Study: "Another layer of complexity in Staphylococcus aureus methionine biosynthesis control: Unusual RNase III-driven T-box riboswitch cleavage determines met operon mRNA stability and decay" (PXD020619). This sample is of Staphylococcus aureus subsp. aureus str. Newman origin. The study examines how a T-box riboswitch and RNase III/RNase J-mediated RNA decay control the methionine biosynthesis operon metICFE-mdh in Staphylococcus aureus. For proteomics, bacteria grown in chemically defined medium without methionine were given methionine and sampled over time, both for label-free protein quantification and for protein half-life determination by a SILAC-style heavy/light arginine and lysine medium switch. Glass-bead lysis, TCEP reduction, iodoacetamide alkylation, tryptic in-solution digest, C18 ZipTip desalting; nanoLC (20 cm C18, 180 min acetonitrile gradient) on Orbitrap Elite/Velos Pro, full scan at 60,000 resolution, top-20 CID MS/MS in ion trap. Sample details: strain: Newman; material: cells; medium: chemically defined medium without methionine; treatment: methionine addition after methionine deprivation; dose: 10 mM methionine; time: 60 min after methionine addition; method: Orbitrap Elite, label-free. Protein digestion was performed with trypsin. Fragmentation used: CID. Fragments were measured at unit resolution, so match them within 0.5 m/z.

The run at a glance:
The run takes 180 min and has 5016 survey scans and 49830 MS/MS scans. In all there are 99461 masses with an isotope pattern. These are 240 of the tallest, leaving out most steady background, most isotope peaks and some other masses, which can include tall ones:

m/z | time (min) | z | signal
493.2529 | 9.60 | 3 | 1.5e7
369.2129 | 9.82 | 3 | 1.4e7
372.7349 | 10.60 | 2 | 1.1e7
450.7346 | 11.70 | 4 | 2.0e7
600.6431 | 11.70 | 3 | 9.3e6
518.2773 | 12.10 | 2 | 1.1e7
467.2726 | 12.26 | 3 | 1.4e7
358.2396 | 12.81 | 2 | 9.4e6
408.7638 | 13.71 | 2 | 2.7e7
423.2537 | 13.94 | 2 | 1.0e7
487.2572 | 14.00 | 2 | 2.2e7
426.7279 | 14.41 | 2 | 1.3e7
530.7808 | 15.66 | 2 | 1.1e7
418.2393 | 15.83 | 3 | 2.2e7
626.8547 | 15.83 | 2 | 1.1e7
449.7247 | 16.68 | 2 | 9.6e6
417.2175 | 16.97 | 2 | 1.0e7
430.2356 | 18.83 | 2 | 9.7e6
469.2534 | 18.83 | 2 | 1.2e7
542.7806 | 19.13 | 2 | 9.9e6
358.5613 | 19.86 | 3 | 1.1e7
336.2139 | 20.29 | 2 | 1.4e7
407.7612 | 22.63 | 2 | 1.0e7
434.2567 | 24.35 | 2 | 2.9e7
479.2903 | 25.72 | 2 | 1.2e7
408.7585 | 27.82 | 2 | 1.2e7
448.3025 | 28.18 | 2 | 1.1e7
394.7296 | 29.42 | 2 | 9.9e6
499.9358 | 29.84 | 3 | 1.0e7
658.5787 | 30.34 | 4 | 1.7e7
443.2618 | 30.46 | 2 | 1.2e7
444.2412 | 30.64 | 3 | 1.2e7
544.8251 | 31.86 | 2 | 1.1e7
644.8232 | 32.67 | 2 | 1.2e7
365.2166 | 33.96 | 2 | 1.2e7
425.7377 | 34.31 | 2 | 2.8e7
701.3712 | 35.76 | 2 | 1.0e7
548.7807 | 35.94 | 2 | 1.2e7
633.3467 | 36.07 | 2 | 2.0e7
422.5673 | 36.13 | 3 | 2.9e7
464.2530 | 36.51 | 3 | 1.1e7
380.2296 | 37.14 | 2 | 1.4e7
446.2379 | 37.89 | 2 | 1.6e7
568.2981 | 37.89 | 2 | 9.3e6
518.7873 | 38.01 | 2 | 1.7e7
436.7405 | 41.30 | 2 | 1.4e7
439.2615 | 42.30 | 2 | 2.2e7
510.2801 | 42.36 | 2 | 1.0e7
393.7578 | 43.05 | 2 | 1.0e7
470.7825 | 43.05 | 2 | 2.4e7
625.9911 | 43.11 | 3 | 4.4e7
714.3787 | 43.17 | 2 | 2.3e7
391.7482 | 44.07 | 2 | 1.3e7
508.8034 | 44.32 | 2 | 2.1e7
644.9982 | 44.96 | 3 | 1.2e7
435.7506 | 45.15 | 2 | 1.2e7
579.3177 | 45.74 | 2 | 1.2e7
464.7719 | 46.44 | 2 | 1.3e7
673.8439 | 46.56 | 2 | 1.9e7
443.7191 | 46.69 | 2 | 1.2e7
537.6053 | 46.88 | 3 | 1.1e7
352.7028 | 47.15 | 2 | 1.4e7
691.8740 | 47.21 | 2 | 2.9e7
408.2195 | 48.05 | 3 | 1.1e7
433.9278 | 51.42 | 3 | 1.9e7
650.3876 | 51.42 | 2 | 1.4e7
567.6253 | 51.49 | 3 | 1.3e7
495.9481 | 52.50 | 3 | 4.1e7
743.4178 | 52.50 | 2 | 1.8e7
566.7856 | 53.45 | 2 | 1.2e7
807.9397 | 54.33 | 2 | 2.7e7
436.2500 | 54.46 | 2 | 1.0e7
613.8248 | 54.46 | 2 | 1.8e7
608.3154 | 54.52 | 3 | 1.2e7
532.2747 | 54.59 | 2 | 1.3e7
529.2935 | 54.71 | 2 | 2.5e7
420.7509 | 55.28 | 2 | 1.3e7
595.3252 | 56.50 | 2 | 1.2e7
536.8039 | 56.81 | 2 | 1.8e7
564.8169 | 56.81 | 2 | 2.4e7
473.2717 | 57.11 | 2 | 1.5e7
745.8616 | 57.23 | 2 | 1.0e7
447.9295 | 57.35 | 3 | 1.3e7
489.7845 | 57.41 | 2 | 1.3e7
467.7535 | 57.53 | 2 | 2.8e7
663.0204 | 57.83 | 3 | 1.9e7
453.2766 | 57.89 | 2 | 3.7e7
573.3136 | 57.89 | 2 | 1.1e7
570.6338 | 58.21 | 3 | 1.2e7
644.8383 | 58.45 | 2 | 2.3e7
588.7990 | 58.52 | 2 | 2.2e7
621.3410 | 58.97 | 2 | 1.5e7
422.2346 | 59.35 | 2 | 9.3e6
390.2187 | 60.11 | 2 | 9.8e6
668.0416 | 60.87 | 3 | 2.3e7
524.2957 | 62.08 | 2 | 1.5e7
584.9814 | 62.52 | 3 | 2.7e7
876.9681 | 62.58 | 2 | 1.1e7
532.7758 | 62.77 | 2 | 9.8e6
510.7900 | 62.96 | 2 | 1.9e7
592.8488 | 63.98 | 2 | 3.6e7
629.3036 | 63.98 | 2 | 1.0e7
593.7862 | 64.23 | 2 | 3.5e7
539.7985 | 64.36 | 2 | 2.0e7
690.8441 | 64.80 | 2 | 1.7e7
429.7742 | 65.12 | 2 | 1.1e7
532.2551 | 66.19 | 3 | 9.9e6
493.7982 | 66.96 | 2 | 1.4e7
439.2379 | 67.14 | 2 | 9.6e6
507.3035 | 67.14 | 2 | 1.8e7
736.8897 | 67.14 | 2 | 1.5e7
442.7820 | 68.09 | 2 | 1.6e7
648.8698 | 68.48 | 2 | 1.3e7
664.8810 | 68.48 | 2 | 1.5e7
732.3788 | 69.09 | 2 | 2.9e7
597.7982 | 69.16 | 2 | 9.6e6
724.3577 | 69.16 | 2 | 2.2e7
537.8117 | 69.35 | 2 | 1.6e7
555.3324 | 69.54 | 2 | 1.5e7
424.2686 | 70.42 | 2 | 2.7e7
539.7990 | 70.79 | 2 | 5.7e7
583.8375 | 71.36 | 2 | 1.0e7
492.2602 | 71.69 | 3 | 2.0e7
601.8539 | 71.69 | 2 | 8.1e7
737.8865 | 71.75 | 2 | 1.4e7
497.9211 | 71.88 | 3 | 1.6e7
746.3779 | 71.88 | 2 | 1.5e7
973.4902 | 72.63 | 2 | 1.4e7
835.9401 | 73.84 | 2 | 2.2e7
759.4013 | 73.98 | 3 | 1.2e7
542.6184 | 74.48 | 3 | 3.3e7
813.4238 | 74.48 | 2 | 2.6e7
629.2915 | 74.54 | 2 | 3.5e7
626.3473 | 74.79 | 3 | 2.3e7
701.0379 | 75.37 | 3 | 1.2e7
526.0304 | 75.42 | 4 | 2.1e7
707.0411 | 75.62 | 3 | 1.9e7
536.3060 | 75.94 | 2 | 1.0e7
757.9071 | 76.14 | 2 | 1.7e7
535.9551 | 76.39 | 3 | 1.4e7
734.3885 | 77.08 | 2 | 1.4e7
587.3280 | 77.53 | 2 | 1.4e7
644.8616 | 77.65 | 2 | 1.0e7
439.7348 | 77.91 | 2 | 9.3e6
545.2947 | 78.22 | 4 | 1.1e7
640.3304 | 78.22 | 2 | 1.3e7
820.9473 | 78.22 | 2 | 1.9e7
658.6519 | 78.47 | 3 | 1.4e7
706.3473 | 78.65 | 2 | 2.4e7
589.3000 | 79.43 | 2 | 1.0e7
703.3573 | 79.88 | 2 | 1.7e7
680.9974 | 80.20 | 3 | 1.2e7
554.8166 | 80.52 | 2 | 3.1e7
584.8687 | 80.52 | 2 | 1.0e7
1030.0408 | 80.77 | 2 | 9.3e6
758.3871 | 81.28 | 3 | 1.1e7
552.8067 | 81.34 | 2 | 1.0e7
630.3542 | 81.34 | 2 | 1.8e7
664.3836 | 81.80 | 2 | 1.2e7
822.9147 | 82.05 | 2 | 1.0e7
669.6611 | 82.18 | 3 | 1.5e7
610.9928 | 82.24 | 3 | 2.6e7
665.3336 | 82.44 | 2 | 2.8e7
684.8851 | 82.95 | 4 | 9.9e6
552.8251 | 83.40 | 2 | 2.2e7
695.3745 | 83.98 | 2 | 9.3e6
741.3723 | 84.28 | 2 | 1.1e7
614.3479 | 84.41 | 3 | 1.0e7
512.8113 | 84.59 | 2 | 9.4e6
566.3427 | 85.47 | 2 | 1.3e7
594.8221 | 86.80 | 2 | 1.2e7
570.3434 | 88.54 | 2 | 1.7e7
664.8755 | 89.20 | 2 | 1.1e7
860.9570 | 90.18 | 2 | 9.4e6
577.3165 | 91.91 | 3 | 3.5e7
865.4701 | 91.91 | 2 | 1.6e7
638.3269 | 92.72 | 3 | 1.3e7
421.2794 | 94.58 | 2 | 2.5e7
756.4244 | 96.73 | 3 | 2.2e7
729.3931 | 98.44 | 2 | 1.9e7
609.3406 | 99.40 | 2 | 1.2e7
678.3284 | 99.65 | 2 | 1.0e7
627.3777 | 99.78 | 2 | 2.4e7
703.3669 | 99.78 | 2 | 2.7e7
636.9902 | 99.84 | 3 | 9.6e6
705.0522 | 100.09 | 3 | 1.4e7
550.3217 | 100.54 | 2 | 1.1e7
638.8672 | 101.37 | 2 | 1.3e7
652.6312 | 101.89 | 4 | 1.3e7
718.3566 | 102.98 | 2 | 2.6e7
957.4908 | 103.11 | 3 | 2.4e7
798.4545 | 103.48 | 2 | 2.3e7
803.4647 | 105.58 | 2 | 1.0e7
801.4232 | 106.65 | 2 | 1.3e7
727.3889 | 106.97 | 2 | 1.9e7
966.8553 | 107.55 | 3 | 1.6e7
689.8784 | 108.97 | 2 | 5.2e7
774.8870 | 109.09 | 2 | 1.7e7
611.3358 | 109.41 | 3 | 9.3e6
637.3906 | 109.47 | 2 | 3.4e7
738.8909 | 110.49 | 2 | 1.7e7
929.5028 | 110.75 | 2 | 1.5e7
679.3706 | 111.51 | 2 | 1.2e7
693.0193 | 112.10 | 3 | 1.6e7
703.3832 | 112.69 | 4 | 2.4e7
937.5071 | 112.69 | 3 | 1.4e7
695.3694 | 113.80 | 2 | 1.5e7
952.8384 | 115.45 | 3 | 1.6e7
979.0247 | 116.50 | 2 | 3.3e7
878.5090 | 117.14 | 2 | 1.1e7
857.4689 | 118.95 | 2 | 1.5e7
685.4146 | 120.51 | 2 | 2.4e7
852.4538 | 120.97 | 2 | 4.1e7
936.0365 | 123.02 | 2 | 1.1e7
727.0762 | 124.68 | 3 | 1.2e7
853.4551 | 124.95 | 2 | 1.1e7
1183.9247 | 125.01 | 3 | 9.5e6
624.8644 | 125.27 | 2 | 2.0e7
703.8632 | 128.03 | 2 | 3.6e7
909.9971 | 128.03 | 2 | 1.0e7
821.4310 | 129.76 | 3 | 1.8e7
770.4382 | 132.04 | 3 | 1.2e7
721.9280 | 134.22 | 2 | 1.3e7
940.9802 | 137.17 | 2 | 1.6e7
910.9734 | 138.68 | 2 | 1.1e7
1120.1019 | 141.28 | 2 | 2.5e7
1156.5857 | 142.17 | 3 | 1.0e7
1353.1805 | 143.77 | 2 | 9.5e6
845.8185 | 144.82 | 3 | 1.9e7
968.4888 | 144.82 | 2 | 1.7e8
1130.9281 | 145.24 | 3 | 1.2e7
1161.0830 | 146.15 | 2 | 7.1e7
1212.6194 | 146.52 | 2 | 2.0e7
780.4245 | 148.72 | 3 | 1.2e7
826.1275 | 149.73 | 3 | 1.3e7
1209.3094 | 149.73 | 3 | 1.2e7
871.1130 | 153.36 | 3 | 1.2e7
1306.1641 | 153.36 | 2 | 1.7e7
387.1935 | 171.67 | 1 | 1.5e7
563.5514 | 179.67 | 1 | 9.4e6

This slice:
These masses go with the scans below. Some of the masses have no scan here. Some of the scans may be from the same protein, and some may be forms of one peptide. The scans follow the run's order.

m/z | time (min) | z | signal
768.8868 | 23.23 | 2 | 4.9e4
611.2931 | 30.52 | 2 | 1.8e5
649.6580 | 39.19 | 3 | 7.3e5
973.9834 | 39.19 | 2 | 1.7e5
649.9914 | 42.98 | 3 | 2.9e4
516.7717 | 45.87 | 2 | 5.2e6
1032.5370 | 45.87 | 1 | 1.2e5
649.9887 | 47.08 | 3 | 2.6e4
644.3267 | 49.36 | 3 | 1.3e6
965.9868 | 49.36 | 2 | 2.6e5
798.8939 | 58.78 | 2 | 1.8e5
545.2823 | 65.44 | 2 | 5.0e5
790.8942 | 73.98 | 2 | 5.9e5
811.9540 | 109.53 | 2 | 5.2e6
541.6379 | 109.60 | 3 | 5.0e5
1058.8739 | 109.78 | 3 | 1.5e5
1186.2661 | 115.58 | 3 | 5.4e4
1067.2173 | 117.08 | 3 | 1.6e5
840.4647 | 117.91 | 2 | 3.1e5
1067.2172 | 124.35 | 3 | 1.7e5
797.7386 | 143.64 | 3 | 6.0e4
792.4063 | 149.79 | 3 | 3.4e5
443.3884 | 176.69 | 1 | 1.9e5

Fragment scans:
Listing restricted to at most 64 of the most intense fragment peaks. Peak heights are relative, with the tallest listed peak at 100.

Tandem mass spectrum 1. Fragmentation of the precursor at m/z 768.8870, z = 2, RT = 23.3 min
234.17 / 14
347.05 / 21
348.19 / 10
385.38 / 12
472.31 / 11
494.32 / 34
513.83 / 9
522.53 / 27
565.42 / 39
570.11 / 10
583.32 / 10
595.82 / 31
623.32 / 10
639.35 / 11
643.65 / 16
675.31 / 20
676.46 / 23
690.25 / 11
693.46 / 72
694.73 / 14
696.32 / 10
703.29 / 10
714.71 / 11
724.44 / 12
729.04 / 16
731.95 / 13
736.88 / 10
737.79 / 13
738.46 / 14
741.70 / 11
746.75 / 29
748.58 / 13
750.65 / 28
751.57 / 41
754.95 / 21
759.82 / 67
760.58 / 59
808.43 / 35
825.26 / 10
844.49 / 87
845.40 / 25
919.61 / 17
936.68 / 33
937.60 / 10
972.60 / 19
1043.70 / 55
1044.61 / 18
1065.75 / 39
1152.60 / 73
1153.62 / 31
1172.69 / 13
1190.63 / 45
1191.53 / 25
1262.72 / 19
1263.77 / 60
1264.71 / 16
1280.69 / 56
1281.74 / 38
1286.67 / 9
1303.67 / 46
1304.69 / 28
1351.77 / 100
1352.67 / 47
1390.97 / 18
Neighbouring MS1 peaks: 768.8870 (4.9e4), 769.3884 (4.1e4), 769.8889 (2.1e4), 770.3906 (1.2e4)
Peptide: [Carbamidomethyl]-KAQSEQDQAFLSK
How sure: 0.80
Alternative assignments: K[Carbamidomethyl]AQSEQDQAFLSK [0.05]
From: Uncharacterized protein SAV0968 (SAV0968, Q99VC2)
Fragments explained for the leading candidate: 234.17 (y2) | 385.38 (b3) | 472.31 (b4) | 494.32 (y4) | 522.53 (b9^2+) | 565.42 (y5) | 583.32 (b5-H2O) | 595.82 (b10^2+) | 676.46 (y6-NH3 or y12^2+) | 693.46 (y6) | 759.82 (precursor-H2O^2+) | 808.43 (y7) | 844.49 (b7) | 845.40 (b7 13C) | 936.68 (y8) | 937.60 (y8 13C) | 972.60 (b8) | 1043.70 (b9) | 1044.61 (b9 13C) | 1065.75 (y9) | 1152.60 (y10) | 1153.62 (y10 13C) | 1172.69 (b10-H2O) | 1190.63 (b10) | 1191.53 (b10 13C) | 1262.72 (y11-H2O) | 1280.69 (y11) | 1281.74 (y11 13C) | 1286.67 (b11-NH3) | 1303.67 (b11) | 1304.69 (b11 13C) | 1351.77 (y12) | 1352.67 (y12 13C)

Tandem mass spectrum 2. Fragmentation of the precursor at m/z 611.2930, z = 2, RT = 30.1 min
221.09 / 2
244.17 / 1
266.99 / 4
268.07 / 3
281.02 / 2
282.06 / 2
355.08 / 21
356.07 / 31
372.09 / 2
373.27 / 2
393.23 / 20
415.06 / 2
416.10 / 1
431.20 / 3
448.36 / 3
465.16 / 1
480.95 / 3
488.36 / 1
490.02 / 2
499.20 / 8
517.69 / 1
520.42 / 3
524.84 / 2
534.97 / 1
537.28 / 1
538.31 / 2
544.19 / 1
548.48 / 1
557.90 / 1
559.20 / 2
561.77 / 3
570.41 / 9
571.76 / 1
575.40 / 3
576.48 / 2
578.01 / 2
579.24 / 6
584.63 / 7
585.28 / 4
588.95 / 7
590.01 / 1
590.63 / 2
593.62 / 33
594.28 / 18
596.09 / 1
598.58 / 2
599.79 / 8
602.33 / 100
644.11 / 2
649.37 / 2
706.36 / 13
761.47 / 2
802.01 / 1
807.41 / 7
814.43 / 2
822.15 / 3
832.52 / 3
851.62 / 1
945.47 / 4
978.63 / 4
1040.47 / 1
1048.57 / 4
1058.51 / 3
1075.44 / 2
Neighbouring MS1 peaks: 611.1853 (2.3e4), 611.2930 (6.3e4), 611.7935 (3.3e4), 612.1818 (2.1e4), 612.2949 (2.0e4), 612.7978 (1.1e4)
Peptide: QDGNTGEM[Oxidation]ILK
How sure: 0.99
Alternative assignments: none found
From: Uncharacterized protein SAV0968 (SAV0968, Q99VC2)
Peaks accounted for: 355.08 (y3-H2O) | 499.20 (b5-NH3) | 520.42 (y4) | 602.33 (precursor-H2O^2+) | 649.37 (y5) | 706.36 (y6) | 807.41 (y7) | 945.47 (b9-NH3) | 978.63 (y9) | 1058.51 (b10-NH3)

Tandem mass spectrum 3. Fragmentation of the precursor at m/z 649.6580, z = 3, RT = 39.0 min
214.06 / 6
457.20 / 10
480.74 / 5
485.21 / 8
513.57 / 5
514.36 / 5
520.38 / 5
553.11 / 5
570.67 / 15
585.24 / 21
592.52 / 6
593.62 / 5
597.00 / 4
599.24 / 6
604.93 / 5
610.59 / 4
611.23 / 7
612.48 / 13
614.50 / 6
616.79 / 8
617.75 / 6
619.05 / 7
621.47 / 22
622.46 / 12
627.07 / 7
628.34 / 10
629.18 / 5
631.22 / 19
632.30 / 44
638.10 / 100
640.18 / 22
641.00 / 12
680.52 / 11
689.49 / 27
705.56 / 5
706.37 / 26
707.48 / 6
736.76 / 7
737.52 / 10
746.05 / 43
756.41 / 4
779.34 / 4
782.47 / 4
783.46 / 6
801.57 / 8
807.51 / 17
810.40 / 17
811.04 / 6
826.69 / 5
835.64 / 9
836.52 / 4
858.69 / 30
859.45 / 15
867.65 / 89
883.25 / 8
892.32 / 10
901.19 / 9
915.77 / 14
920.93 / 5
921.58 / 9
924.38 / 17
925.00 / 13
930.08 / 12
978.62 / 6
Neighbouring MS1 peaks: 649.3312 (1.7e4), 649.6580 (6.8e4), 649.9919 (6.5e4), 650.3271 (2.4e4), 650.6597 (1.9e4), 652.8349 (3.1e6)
Relative to scan 2, this peptide measures about 725.38 Da heavier. The peaks in common include scan 2's y4, y6, y7 and y9.
Peptide: VNNEIRQDGNTGEM[Oxidation]ILK
How sure: 0.99
Alternative assignments: none found
From: Uncharacterized protein SAV0968 (SAV0968, Q99VC2)
Peaks accounted for: 214.06 (b2) | 457.20 (b4) | 520.38 (y4) | 612.48 (b11-H2O^2+) | 621.47 (b11^2+) | 632.30 (y5-NH3) | 680.52 (y12-H2O^2+) | 689.49 (y12^2+ or y6-NH3) | 706.37 (y6) | 707.48 (y6 13C) | 746.05 (y13^2+) | 807.51 (y7) | 810.40 (y14^2+) | 835.64 (b15-H2O^2+) | 858.69 (y15-H2O^2+) | 867.65 (y15^2+) | 901.19 (b16^2+) | 921.58 (y8) | 924.38 (y16^2+) | 978.62 (y9)

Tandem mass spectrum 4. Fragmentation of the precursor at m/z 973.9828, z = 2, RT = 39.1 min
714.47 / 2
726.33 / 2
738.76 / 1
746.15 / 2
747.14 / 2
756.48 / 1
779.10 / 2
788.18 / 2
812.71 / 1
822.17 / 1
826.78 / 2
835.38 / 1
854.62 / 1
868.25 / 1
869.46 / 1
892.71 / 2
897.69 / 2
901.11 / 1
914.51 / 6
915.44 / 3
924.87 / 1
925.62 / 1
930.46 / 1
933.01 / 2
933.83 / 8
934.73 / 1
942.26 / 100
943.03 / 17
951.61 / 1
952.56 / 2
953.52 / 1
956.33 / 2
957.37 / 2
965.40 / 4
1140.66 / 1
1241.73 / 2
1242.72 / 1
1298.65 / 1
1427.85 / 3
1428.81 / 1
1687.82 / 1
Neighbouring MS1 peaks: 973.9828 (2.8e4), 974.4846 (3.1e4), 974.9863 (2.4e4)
Peptide: VNNEIRQDGNTGEM[Oxidation]ILK
How sure: 0.90
Alternative assignments: none found
From: Uncharacterized protein SAV0968 (SAV0968, Q99VC2)
Peaks accounted for: 746.15 (y13^2+) | 952.56 (b8-NH3) | 953.52 (b8-NH3 13C) | 1241.73 (b11) | 1242.72 (b11 13C) | 1427.85 (b13) | 1428.81 (b13 13C)

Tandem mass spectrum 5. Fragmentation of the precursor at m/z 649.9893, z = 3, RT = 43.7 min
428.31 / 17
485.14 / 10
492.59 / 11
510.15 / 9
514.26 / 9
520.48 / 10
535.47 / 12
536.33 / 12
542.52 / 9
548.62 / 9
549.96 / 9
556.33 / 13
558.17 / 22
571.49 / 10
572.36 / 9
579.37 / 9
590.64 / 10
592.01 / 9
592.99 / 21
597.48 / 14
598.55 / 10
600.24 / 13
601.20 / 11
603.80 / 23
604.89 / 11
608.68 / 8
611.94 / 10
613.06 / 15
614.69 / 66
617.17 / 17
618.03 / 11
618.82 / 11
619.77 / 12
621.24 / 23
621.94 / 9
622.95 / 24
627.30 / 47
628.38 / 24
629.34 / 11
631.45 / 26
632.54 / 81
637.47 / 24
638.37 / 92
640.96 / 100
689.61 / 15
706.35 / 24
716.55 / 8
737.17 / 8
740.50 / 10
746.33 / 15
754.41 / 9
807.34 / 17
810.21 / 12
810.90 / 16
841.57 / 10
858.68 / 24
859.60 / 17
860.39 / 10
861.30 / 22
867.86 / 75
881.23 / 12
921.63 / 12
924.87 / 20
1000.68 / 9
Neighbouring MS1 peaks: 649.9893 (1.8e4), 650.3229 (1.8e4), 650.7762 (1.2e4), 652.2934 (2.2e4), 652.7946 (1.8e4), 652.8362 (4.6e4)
Against scan 3, the neutral mass is about 0.99 Da heavier. Recurring here: scan 3's b11^2+, y4, y6, y7, y13^2+, y14^2+, y15^2+ and y16^2+.
Peptide: VNNEIRQ[Deamidated]DGNTGEM[Oxidation]ILK
How sure: 0.60
Alternative assignments: VNNEIRQDGN[Deamidated]TGEM[Oxidation]ILK [0.20]; VNN[Deamidated]EIRQDGNTGEM[Oxidation]ILK [0.10]
From: Uncharacterized protein SAV0968 (SAV0968, Q99VC2)
Fragments explained for the leading candidate: 514.26 (b9^2+) | 520.48 (y4) | 571.49 (b10^2+) | 611.94 (y11^2+) | 621.94 (b11^2+) | 706.35 (y6) | 746.33 (y13^2+) | 807.34 (y7) | 810.90 (y14^2+) | 867.86 (y15^2+) | 924.87 (y16^2+)

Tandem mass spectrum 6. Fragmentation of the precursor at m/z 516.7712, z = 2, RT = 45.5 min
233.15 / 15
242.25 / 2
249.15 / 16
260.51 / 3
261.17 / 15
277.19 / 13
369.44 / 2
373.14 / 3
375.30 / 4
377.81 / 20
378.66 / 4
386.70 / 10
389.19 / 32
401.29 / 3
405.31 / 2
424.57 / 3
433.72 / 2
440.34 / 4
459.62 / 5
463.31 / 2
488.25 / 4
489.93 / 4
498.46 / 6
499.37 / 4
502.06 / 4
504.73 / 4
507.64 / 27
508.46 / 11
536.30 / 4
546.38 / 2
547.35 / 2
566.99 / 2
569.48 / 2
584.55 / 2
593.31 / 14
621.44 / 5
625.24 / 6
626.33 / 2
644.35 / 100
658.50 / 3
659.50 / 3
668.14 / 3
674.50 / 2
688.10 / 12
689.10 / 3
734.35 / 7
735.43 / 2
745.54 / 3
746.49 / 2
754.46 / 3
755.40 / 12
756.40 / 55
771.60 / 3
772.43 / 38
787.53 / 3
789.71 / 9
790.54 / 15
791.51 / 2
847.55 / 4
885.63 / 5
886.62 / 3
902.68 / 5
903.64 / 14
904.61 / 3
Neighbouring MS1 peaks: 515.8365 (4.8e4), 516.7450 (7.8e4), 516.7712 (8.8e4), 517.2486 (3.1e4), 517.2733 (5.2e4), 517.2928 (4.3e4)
Peptide: FLQPGDEVK
How sure: 0.99
Alternative assignments: none found
From: Uncharacterized protein SAV0968 (SAV0968, Q99VC2)
Peaks accounted for: 233.15 (a2) | 261.17 (b2) | 375.30 (y3) | 377.81 (y7-H2O^2+) | 386.70 (y7^2+) | 389.19 (b3) | 507.64 (precursor-H2O^2+) | 547.35 (y5) | 644.35 (y6) | 754.46 (y7-H2O) | 755.40 (y7-NH3) | 772.43 (y7) | 787.53 (b7)

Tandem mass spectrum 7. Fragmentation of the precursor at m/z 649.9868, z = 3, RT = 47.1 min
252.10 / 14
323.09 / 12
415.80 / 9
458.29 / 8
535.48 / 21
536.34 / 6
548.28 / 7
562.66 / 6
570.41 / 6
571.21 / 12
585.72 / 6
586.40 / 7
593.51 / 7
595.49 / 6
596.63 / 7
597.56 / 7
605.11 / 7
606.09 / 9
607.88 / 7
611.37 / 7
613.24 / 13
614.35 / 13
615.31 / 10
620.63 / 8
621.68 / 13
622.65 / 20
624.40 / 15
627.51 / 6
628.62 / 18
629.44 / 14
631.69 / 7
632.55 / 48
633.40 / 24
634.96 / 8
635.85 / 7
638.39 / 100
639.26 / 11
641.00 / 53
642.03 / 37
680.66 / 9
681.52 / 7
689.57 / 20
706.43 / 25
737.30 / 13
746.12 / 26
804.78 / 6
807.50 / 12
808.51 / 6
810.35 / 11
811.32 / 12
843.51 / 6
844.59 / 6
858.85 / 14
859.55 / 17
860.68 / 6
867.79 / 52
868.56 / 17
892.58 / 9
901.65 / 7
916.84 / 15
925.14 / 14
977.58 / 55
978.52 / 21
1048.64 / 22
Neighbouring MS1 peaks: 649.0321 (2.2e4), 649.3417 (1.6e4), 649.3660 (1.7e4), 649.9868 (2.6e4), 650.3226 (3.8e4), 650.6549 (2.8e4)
Compared with scan 3, this peptide measures about 0.99 Da heavier. Shared peaks include that scan's b11^2+, b16^2+, y6, y7, y13^2+, y14^2+ and y15^2+.
Peptide: VNN[Deamidated]EIRQDGNTGEM[Oxidation]ILK
How sure: 0.50
Alternative assignments: VN[Deamidated]NEIRQDGNTGEM[Oxidation]ILK [0.35]; VNNEIRQ[Deamidated]DGNTGEM[Oxidation]ILK [0.05]
From: Uncharacterized protein SAV0968 (SAV0968, Q99VC2)
Fragments explained for the leading candidate: 458.29 (b4) | 571.21 (b5 or b10^2+) | 621.68 (b11^2+) | 689.57 (y12^2+) | 706.43 (y6) | 746.12 (y13^2+) | 807.50 (y7) | 808.51 (y7 13C) | 810.35 (y14^2+) | 867.79 (y15^2+) | 892.58 (b16-H2O^2+) | 901.65 (b16^2+) | 925.14 (y16^2+)

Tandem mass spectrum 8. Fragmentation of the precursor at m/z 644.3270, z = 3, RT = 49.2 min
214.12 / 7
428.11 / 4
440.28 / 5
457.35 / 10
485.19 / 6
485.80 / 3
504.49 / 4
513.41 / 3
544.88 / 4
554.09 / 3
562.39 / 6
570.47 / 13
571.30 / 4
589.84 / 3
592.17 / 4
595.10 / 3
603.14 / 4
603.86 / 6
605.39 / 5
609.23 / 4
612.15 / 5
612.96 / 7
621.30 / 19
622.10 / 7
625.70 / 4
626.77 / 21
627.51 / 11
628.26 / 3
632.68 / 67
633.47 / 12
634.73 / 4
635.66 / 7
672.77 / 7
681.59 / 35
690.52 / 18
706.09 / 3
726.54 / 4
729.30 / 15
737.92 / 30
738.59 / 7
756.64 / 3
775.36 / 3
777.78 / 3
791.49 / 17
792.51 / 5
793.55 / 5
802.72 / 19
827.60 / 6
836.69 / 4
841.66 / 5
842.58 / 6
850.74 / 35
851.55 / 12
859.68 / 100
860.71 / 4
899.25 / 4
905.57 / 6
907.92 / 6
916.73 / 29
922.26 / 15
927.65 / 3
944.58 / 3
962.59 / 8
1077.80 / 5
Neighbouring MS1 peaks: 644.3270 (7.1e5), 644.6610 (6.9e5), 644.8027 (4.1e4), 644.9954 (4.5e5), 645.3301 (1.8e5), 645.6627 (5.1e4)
Against scan 3, this peptide measures about 15.99 Da lighter. The peaks in common include that scan's b2, b4 and b11^2+. Moved by the same mass: that scan's y4 to 504.49, y6 to 690.52, y7 to 791.49, y8 to 905.57, y9 to 962.59.
Peptide: VNNEIRQDGNTGEMILK
How sure: 0.99
Alternative assignments: none found
From: Uncharacterized protein SAV0968 (SAV0968, Q99VC2)
Peaks accounted for: 214.12 (b2) | 440.28 (b4-NH3) | 457.35 (b4) | 504.49 (y4) | 570.47 (b5) | 571.30 (b5 13C) | 621.30 (b11^2+) | 633.47 (y5) | 681.59 (y12^2+) | 690.52 (y6) | 726.54 (b6) | 737.92 (y13^2+) | 791.49 (y7) | 792.51 (y7 13C) | 802.72 (y14^2+) | 850.74 (y15-H2O^2+) | 859.68 (y15^2+) | 905.57 (y8) | 916.73 (y16^2+) | 944.58 (y9-H2O) | 962.59 (y9)

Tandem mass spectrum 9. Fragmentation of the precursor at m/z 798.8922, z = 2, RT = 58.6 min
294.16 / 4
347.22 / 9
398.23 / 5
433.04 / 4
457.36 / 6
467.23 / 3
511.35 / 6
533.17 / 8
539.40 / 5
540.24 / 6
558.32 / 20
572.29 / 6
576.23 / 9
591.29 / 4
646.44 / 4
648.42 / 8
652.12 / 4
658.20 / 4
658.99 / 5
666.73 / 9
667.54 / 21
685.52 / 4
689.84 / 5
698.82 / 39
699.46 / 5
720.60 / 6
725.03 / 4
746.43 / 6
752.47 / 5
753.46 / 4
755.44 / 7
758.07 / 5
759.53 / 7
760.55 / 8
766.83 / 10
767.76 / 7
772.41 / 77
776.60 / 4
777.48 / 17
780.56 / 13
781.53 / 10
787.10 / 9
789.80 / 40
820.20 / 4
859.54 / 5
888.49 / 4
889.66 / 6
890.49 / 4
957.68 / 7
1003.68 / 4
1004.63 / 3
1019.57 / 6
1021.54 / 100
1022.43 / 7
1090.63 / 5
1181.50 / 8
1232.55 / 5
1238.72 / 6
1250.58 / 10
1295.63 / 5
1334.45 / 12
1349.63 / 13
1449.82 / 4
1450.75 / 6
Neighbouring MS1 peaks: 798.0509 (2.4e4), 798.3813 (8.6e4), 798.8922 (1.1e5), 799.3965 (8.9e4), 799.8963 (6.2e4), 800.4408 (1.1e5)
Peptide: SLTGGC[Carbamidomethyl]PM[Oxidation]GPYIVTK
How sure: 0.99
Alternative assignments: none found
From: Uncharacterized protein SAV0968 (SAV0968, Q99VC2)
Peaks accounted for: 347.22 (y3) | 398.23 (b5-H2O) | 511.35 (y9^2+) | 558.32 (b6-H2O) | 576.23 (b6) | 591.29 (y10^2+) | 648.42 (y12^2+) | 698.82 (y13^2+) | 755.44 (y14^2+) | 759.53 (y7-H2O) | 777.48 (y7) | 789.80 (precursor-H2O^2+) | 820.20 (b8) | 1021.54 (y9) | 1022.43 (y9 13C) | 1181.50 (y10) | 1232.55 (b12-H2O) | 1238.72 (y11) | 1250.58 (b12) | 1295.63 (y12) | 1349.63 (b13) | 1450.75 (b14)

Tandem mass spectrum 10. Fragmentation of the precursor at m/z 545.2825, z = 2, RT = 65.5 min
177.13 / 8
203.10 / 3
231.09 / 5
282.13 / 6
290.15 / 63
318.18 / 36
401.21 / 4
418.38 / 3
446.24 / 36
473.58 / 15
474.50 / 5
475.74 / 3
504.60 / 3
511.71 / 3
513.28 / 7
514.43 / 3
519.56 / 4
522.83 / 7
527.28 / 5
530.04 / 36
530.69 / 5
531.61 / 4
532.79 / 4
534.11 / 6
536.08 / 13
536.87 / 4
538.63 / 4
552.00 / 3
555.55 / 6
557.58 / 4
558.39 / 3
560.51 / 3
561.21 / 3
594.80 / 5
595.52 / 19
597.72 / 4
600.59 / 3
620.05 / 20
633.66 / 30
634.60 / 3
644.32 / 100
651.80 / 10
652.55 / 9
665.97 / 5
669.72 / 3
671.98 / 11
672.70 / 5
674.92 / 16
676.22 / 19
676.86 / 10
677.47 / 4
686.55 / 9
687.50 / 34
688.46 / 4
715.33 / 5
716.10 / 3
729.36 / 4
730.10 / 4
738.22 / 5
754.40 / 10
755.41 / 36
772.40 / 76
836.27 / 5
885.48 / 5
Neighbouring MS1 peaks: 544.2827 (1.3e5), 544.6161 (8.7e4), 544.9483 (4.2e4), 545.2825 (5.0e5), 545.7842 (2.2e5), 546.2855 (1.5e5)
Compared with scan 6, this peptide measures about 57.02 Da heavier. The peaks in common include that scan's y6 and y7. Shifted by that mass: scan 6's b2 to 318.18, b3 to 446.24.
Peptide: [Carbamidomethyl]-FLQPGDEVK
How sure: 0.90
Alternative assignments: none found
From: Uncharacterized protein SAV0968 (SAV0968, Q99VC2)
Peaks accounted for: 177.13 (a1) | 290.15 (a2) | 318.18 (b2) | 418.38 (a3) | 446.24 (b3) | 536.08 (precursor-H2O^2+) | 644.32 (y6) | 715.33 (b6) | 754.40 (y7-H2O) | 772.40 (y7) | 885.48 (y8)

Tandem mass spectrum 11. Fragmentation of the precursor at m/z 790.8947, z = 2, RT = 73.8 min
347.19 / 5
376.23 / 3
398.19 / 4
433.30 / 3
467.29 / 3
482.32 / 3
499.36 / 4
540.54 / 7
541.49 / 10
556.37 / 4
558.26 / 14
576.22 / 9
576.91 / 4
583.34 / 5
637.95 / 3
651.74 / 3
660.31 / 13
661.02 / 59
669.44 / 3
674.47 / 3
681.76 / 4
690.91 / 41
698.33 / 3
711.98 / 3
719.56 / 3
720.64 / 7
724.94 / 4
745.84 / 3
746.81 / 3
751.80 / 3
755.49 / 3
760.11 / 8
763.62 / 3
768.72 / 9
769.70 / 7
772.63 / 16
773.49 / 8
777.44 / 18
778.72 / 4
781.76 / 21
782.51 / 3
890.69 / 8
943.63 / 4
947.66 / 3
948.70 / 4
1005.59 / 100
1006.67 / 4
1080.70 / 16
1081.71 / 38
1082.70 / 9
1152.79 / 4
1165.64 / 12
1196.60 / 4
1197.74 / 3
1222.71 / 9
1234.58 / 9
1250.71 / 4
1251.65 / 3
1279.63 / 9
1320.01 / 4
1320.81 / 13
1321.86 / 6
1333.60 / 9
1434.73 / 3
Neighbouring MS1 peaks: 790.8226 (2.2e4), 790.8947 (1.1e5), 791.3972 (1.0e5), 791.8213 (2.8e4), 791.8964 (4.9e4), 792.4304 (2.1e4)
Against scan 9, this peptide measures about 16.00 Da lighter. Shared peaks include scan 9's b6, y3 and y7. Moved by the same mass: that scan's b12 to 1234.58, b13 to 1333.60, b14 to 1434.73, y9 to 1005.59, y10 to 1165.64.
Peptide: SLTGGC[Carbamidomethyl]PMGPYIVTK
How sure: 0.99
Alternative assignments: none found
From: Uncharacterized protein SAV0968 (SAV0968, Q99VC2)
Peaks accounted for: 347.19 (y3) | 398.19 (b5-H2O) | 558.26 (b6-H2O) | 576.22 (b6) | 583.34 (y10^2+) | 690.91 (y13^2+) | 777.44 (y7) | 781.76 (precursor-H2O^2+) | 1005.59 (y9) | 1006.67 (y9 13C) | 1165.64 (y10) | 1222.71 (y11) | 1234.58 (b12) | 1279.63 (y12) | 1333.60 (b13) | 1434.73 (b14)

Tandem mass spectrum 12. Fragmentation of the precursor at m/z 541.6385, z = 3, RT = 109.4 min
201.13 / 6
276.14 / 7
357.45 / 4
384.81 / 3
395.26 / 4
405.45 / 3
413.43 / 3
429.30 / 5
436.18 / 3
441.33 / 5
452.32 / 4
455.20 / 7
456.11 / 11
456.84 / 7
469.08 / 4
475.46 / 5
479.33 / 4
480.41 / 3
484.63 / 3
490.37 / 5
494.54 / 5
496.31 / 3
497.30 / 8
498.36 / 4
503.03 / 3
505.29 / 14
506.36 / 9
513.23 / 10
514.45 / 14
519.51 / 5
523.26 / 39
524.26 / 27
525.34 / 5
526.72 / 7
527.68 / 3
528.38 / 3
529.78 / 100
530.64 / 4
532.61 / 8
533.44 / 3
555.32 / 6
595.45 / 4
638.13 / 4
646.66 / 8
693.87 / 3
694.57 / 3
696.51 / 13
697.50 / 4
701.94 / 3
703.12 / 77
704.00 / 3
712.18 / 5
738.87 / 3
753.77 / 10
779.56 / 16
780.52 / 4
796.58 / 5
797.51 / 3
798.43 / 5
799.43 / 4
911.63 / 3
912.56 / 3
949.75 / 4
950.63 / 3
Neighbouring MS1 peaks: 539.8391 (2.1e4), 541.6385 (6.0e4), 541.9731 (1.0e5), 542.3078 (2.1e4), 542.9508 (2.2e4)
Peptide: VTIDNIGTLTTYIAK
How sure: 0.99
Alternative assignments: none found
From: Uncharacterized protein SAV0968 (SAV0968, Q99VC2)
Peaks accounted for: 405.45 (y7^2+) | 429.30 (b4) | 456.11 (y8^2+) | 595.45 (y5) | 696.51 (y6) | 697.50 (y6 13C) | 703.12 (y13-H2O^2+ or b13^2+) | 712.18 (y13^2+) | 753.77 (y14-H2O^2+)

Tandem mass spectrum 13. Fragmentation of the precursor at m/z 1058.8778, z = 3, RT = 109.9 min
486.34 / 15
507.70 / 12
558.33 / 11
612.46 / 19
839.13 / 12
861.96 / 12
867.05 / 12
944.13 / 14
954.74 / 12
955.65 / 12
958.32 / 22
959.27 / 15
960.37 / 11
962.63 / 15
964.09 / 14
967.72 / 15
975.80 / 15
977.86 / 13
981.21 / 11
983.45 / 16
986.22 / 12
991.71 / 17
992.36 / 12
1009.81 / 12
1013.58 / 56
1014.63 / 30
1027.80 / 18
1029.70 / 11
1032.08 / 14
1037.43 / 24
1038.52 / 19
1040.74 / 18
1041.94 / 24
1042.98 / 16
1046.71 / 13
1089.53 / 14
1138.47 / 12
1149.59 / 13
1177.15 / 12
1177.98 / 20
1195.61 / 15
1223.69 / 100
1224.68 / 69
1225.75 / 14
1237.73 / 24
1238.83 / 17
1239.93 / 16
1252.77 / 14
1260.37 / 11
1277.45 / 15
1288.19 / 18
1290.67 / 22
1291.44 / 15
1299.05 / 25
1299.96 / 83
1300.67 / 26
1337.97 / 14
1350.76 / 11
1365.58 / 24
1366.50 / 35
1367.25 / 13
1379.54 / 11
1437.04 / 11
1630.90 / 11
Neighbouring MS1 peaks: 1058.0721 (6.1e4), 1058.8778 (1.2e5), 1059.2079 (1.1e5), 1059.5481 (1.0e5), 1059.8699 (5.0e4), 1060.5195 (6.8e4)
Peptide: SLTGGC[Carbamidomethyl]PM[Oxidation]GP[Oxidation]YIVTKDELPLPENVNIVTK
How sure: 0.35
Alternative assignments: none found
From: Uncharacterized protein SAV0968 (SAV0968, Q99VC2), if the peptide is right
Peaks accounted for: 612.46 (y11^2+) | 992.36 (y27^3+) | 1013.58 (y9) | 1014.63 (y9 13C) | 1149.59 (y20^2+) | 1223.69 (y11) | 1224.68 (y11 13C) | 1299.96 (y23^2+) | 1365.58 (b13)

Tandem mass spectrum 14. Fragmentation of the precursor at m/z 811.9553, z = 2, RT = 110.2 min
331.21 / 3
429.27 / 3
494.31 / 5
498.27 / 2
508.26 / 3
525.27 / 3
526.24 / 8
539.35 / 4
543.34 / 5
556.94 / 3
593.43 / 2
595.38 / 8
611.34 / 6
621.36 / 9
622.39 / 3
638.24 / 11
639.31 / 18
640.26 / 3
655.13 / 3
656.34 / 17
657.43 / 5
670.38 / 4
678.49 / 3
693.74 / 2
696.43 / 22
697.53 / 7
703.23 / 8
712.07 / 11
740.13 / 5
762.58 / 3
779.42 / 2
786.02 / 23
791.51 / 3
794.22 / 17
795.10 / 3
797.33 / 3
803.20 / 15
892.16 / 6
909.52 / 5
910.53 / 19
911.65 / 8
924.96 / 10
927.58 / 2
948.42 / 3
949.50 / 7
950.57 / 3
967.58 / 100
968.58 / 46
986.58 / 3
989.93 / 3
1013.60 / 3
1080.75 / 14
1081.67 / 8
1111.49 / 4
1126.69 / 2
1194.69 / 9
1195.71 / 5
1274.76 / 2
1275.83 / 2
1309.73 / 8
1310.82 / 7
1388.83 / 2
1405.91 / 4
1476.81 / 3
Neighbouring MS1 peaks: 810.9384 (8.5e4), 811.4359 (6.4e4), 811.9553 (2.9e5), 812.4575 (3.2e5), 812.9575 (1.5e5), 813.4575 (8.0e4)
The same neutral mass as scan 12, in a different charge state. The peaks in common include scan 12's b4, y5, y6 and y13^2+.
Peptide: VTIDNIGTLTTYIAK
How sure: 0.99
Alternative assignments: none found
From: Uncharacterized protein SAV0968 (SAV0968, Q99VC2)
Peaks accounted for: 331.21 (y3) | 429.27 (b4) | 494.31 (y4) | 525.27 (b5-H2O) | 526.24 (b5-NH3) | 543.34 (b5) | 595.38 (y5) | 638.24 (b6-H2O) | 639.31 (b6-NH3) | 640.26 (b6-NH3 13C) | 656.34 (b6) | 657.43 (b6 13C) | 678.49 (y6-H2O) | 696.43 (y6) | 697.53 (y6 13C) | 712.07 (y13^2+) | 762.58 (y14^2+) | 791.51 (y7-H2O) | 803.20 (precursor-H2O^2+) | 909.52 (b9-H2O) | 910.53 (y8) | 911.65 (y8 13C) | 927.58 (b9) | 949.50 (y9-H2O) | 967.58 (y9) | 968.58 (y9 13C) | 1080.75 (y10) | 1081.67 (y10 13C) | 1194.69 (y11) | 1195.71 (y11 13C) | 1274.76 (b12-H2O) | 1309.73 (y12) | 1310.82 (y12 13C) | 1388.83 (b13-NH3) | 1476.81 (b14)

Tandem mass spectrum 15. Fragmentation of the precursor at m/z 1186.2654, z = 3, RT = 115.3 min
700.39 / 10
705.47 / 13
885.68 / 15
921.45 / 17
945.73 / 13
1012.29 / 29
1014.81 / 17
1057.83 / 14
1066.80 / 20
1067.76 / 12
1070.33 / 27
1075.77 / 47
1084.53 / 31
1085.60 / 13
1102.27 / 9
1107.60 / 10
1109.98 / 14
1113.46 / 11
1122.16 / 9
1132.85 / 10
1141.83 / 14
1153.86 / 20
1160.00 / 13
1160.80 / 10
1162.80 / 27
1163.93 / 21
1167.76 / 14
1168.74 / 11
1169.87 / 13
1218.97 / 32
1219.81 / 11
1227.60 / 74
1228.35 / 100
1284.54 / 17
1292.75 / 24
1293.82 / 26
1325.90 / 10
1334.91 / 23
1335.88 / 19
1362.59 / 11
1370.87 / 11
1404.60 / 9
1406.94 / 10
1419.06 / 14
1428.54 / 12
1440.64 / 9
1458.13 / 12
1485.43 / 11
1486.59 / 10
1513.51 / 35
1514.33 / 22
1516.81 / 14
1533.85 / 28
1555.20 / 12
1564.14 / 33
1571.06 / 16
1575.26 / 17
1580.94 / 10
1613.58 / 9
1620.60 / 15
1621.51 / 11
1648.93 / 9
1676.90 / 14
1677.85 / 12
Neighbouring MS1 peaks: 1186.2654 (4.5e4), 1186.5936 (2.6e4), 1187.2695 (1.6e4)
Peptide: AASSLTGDNATIPNHKDITDQLDYEGELGIVIGK picked at isotope +1
How sure: 0.80
Alternative assignments: AASSLTGDNATIPN[Deamidated]HKDITDQLDYEGELGIVIGK [0.10]
From: Uncharacterized protein SAV0968 (SAV0968, Q99VC2)
Fragments explained for the leading candidate: 885.68 (y9) | 1012.29 (b20^2+) | 1014.81 (y10) | 1075.77 (b21^2+) | 1084.53 (b12-H2O) | 1085.60 (b12-H2O 13C) | 1122.16 (y20^2+) | 1132.85 (b22^2+) | 1218.97 (y22-H2O^2+) | 1227.60 (y22^2+) | 1284.54 (y23^2+) | 1292.75 (y12) | 1334.91 (y24^2+) | 1513.51 (y28^2+) | 1516.81 (y14-NH3) | 1533.85 (y14) | 1564.14 (y29^2+) | 1571.06 (b30^2+) | 1620.60 (y30^2+ or b31^2+) | 1648.93 (y15) | 1676.90 (b32^2+)

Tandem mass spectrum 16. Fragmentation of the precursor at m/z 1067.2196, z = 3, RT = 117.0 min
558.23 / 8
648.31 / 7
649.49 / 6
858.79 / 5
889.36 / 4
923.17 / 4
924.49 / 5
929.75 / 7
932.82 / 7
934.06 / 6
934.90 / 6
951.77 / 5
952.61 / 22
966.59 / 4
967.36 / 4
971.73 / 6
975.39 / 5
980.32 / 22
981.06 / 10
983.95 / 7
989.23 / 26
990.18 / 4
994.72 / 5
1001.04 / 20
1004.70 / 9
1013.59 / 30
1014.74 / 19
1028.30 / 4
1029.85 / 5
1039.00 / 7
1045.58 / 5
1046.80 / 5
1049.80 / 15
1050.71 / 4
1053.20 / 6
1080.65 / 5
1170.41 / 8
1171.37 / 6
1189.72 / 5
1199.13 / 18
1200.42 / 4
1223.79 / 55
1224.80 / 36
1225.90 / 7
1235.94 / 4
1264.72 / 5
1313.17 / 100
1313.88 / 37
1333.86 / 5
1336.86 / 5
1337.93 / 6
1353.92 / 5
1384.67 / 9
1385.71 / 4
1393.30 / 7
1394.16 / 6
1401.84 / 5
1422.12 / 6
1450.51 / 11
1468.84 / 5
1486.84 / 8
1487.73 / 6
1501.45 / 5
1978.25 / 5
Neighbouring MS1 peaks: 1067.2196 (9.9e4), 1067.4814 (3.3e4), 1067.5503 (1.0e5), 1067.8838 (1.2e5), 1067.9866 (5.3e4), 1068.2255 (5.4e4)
Peptide: SLTGGC[Carbamidomethyl]PMGPYIVTK[Carbamidomethyl]DELPLPENVNIVTK
How sure: 0.20
Alternative assignments: SLTGGC[Carbamidomethyl]PMGPYIVTKD[Carbamidomethyl]ELPLPENVNIVTK [0.10]; SLTGGC[Carbamidomethyl]PMGPYIVTKDE[Carbamidomethyl]LPLPENVNIVTK [0.10]
From: Uncharacterized protein SAV0968 (SAV0968, Q99VC2), if the peptide is right
Fragments explained for the leading candidate: 558.23 (b6-H2O) | 980.32 (b18-H2O^2+ or b18-NH3^2+) | 989.23 (b18^2+) | 1013.59 (y9) | 1014.74 (y9 13C) | 1170.41 (y20^2+) | 1199.13 (y21^2+) | 1223.79 (y11) | 1224.80 (y11 13C) | 1313.17 (y23^2+) | 1313.88 (b24^2+) | 1336.86 (y12)

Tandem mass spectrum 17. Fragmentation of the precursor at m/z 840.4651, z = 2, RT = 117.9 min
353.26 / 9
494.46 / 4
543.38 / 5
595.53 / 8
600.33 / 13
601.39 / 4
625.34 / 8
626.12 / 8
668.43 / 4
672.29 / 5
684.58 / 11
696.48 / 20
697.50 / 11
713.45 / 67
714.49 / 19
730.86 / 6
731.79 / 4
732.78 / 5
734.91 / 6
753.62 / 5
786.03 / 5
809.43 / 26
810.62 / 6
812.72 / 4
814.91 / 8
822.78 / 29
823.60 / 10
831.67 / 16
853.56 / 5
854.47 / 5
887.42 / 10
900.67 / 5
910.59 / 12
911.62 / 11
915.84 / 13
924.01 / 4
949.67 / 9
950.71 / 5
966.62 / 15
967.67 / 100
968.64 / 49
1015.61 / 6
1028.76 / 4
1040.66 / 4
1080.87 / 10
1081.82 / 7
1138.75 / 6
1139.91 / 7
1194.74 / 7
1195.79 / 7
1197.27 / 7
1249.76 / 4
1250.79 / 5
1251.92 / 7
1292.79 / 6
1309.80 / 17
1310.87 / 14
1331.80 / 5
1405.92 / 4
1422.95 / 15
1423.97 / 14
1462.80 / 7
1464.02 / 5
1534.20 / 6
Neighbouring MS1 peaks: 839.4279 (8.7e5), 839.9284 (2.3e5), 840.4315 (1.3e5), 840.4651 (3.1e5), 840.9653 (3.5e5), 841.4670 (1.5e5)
Relative to scan 14, the neutral mass is about 57.02 Da heavier. Shared peaks include that scan's y4, y5, y8, y9, y10, y11 and y12. Moved by the same mass: that scan's b5 to 600.33, b6 to 713.45.
Peptide: [Carbamidomethyl]-VTIDNIGTLTTYIAK
How sure: 0.65
Alternative assignments: none found
From: Uncharacterized protein SAV0968 (SAV0968, Q99VC2), if the peptide is right
Peaks accounted for: 353.26 (b3-H2O) | 494.46 (y4) | 595.53 (y5) | 600.33 (b5) | 601.39 (b5 13C) | 696.48 (y6 or b6-NH3) | 713.45 (b6) | 714.49 (b6 13C) | 809.43 (y7) | 810.62 (y7 13C) | 831.67 (precursor-H2O^2+) | 853.56 (b8-H2O) | 910.59 (y8) | 949.67 (y9-H2O) | 950.71 (y9-H2O 13C) | 966.62 (b9-H2O) | 967.67 (y9) | 968.64 (y9 13C) | 1080.87 (y10) | 1081.82 (y10 13C) | 1194.74 (y11) | 1292.79 (y12-NH3) | 1309.80 (y12) | 1310.87 (y12 13C) | 1331.80 (b12-H2O) | 1405.92 (y13-NH3) | 1422.95 (y13) | 1423.97 (y13 13C) | 1462.80 (b13)

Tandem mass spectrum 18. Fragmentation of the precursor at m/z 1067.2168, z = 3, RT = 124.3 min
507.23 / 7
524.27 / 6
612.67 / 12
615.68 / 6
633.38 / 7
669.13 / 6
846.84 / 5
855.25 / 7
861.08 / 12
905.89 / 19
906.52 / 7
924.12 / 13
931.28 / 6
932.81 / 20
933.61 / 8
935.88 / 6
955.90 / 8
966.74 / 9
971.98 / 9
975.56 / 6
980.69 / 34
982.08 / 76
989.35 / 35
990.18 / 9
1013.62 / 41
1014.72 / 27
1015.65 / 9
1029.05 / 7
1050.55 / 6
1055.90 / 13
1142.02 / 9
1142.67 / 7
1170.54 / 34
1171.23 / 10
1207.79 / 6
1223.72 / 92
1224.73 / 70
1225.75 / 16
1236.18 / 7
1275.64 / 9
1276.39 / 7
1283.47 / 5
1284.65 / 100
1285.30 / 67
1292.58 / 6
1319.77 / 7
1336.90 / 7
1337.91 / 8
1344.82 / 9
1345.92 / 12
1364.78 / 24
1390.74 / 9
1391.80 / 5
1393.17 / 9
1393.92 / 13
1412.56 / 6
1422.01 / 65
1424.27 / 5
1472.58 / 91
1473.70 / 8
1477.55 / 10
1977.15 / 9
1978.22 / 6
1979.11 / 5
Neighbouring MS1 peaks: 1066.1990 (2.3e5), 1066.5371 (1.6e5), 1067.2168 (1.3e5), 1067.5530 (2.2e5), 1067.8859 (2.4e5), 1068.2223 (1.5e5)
Peptide: [Carbamidomethyl]-SLTGGC[Carbamidomethyl]PMGPYIVTKDELPLPENVNIVTK
How sure: 0.35
Alternative assignments: none found
From: Uncharacterized protein SAV0968 (SAV0968, Q99VC2), if the peptide is right
Peaks accounted for: 507.23 (y9^2+) | 612.67 (y11^2+) | 633.38 (b6) | 855.25 (y15^2+) | 905.89 (y16^2+) | 932.81 (b17^2+) | 989.35 (b18^2+) | 1013.62 (y9) | 1014.72 (y9 13C) | 1142.02 (y20^2+) | 1142.67 (b21^2+) | 1170.54 (y21^2+) | 1223.72 (y11) | 1224.73 (y11 13C) | 1275.64 (y23-H2O^2+ or y23-NH3^2+) | 1284.65 (y23^2+) | 1319.77 (y12-NH3) | 1336.90 (y12) | 1390.74 (b13) | 1391.80 (b13 13C) | 1393.17 (y25^2+) | 1977.15 (b18) | 1978.22 (b18 13C)

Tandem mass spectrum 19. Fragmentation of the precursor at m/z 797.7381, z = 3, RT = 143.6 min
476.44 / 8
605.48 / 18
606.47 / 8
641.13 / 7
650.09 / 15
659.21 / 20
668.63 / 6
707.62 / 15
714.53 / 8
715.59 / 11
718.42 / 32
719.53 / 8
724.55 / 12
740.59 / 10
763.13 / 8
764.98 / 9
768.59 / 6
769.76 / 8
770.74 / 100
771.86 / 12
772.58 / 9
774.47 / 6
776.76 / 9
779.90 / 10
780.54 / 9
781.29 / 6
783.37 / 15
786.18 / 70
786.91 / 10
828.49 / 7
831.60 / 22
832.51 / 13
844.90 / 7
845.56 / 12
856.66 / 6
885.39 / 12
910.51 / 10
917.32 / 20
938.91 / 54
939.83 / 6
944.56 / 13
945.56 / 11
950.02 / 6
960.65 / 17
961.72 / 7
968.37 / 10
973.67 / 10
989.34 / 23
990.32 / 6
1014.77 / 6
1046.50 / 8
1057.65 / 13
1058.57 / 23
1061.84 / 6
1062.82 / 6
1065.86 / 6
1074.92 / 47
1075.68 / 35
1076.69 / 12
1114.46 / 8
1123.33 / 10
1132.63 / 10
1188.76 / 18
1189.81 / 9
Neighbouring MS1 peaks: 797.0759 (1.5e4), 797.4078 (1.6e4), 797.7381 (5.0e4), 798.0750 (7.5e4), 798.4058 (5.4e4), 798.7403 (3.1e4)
Peptide: QDGNTGEM[Oxidation]ILKIDELIEEISK
How sure: 0.99
Alternative assignments: none found
From: Uncharacterized protein SAV0968 (SAV0968, Q99VC2)
Peaks accounted for: 476.44 (y4) | 605.48 (y5) | 606.47 (y5 13C) | 650.09 (b12-H2O^2+ or y11-H2O^2+) | 659.21 (y11^2+ or b12^2+) | 707.62 (b13-H2O^2+) | 715.59 (y12^2+) | 718.42 (y6) | 719.53 (y6 13C) | 828.49 (b15-H2O^2+) | 831.60 (y7) | 832.51 (y7 13C) | 845.56 (y14^2+) | 938.91 (y16^2+) | 944.56 (b9-H2O) | 960.65 (y8) | 961.72 (y8 13C) | 989.34 (y17^2+) | 1046.50 (y18^2+) | 1057.65 (y9-H2O or b10-H2O) | 1058.57 (b10-NH3 or y9-NH3) | 1065.86 (y19-H2O^2+) | 1074.92 (y19^2+) | 1123.33 (b20^2+ or y20-H2O^2+) | 1188.76 (y10) | 1189.81 (y10 13C)

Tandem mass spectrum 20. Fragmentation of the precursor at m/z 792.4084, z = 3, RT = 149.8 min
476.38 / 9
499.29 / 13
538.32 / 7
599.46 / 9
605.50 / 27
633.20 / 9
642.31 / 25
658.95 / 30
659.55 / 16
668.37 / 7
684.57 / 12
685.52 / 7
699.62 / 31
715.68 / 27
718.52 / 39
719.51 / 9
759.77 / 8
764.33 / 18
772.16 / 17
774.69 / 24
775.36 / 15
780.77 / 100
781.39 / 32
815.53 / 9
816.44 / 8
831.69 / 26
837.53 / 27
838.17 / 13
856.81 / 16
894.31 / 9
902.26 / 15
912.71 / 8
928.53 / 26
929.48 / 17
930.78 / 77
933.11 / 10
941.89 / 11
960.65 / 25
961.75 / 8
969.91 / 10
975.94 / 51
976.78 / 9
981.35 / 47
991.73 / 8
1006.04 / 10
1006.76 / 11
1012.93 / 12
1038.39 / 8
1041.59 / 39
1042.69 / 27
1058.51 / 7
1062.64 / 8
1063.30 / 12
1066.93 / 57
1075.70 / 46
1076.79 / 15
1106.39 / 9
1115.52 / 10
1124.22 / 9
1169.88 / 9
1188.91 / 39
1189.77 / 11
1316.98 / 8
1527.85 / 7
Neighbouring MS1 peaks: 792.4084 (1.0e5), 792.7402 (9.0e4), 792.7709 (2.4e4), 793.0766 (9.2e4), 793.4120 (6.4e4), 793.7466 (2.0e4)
Compared with scan 19, the neutral mass is about 15.99 Da lighter. Recurring here: that scan's y4, y5, y6, y7, y8, y10 and y12^2+. Moved by the same mass, divided by the ion's charge: scan 19's y14^2+ to 837.53, y16^2+ to 930.78, y17^2+ to 981.35, y18^2+ to 1038.39, y19^2+ to 1066.93.
Peptide: QDGNTGEMILKIDELIEEISK
How sure: 0.99
Alternative assignments: none found
From: Uncharacterized protein SAV0968 (SAV0968, Q99VC2)
Peaks accounted for: 476.38 (y4) | 499.29 (b5-NH3) | 538.32 (y9^2+) | 605.50 (y5) | 658.95 (y11^2+) | 699.62 (b13-H2O^2+) | 715.68 (y12^2+) | 718.52 (y6) | 719.51 (y6 13C) | 772.16 (y13^2+) | 815.53 (b8-H2O) | 831.69 (y7) | 837.53 (y14^2+) | 902.26 (y15^2+) | 928.53 (b9-H2O) | 930.78 (y16^2+) | 960.65 (y8) | 961.75 (y8 13C) | 981.35 (y17^2+) | 1038.39 (y18^2+) | 1041.59 (b10-H2O) | 1042.69 (b10-H2O 13C) | 1062.64 (b19-H2O^2+) | 1066.93 (y19^2+) | 1075.70 (y9) | 1076.79 (y9 13C) | 1106.39 (b20-H2O^2+) | 1124.22 (y20^2+) | 1188.91 (y10) | 1189.77 (y10 13C) | 1316.98 (y11) | 1527.85 (b14-NH3)

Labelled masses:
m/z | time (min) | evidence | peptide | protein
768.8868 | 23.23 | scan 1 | [Carbamidomethyl]-KAQSEQDQAFLSK (site uncertain) | SAV0968
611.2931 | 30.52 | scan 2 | QDGNTGEM[Oxidation]ILK | SAV0968
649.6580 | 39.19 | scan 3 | VNNEIRQDGNTGEM[Oxidation]ILK | SAV0968
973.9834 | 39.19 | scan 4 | VNNEIRQDGNTGEM[Oxidation]ILK | SAV0968
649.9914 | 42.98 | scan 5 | VNNEIRQ[Deamidated]DGNTGEM[Oxidation]ILK (site uncertain) | SAV0968
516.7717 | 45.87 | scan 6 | FLQPGDEVK | SAV0968
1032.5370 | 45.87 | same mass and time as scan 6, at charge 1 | FLQPGDEVK | SAV0968
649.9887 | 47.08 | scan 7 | VNN[Deamidated]EIRQDGNTGEM[Oxidation]ILK (site uncertain) | SAV0968
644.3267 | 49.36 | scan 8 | VNNEIRQDGNTGEMILK | SAV0968
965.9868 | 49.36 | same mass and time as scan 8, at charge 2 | VNNEIRQDGNTGEMILK | SAV0968
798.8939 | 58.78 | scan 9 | SLTGGC[Carbamidomethyl]PM[Oxidation]GPYIVTK | SAV0968
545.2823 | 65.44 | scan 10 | [Carbamidomethyl]-FLQPGDEVK | SAV0968
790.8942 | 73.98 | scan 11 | SLTGGC[Carbamidomethyl]PMGPYIVTK | SAV0968
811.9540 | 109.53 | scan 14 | VTIDNIGTLTTYIAK | SAV0968
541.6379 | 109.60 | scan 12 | VTIDNIGTLTTYIAK | SAV0968
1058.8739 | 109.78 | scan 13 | SLTGGC[Carbamidomethyl]PM[Oxidation]GP[Oxidation]YIVTKDELPLPENVNIVTK (only a guess) | SAV0968, if the peptide is right
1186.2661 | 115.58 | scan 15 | AASSLTGDNATIPNHKDITDQLDYEGELGIVIGK picked at isotope +1 (modification uncertain) | SAV0968
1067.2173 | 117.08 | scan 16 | SLTGGC[Carbamidomethyl]PMGPYIVTK[Carbamidomethyl]DELPLPENVNIVTK (only a guess) | SAV0968, if the peptide is right
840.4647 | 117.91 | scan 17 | [Carbamidomethyl]-VTIDNIGTLTTYIAK (uncertain) | SAV0968, if the peptide is right
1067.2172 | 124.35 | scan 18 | [Carbamidomethyl]-SLTGGC[Carbamidomethyl]PMGPYIVTKDELPLPENVNIVTK (only a guess) | SAV0968, if the peptide is right
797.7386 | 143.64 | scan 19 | QDGNTGEM[Oxidation]ILKIDELIEEISK | SAV0968
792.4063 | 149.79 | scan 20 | QDGNTGEMILKIDELIEEISK | SAV0968
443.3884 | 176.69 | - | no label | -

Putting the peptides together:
- Scans 1, 2, 3, 4, 5, 6, 7, 8, 9, 10, 11, 12, 14, 15, 19 and 20: 8 peptides of Uncharacterized protein SAV0968 (SAV0968, Q99VC2). These scans cover residues 122-155, 182-209, 224-250 and 277-300 of its 300 residues. Scans 13, 16, 17 and 18 may belong here too.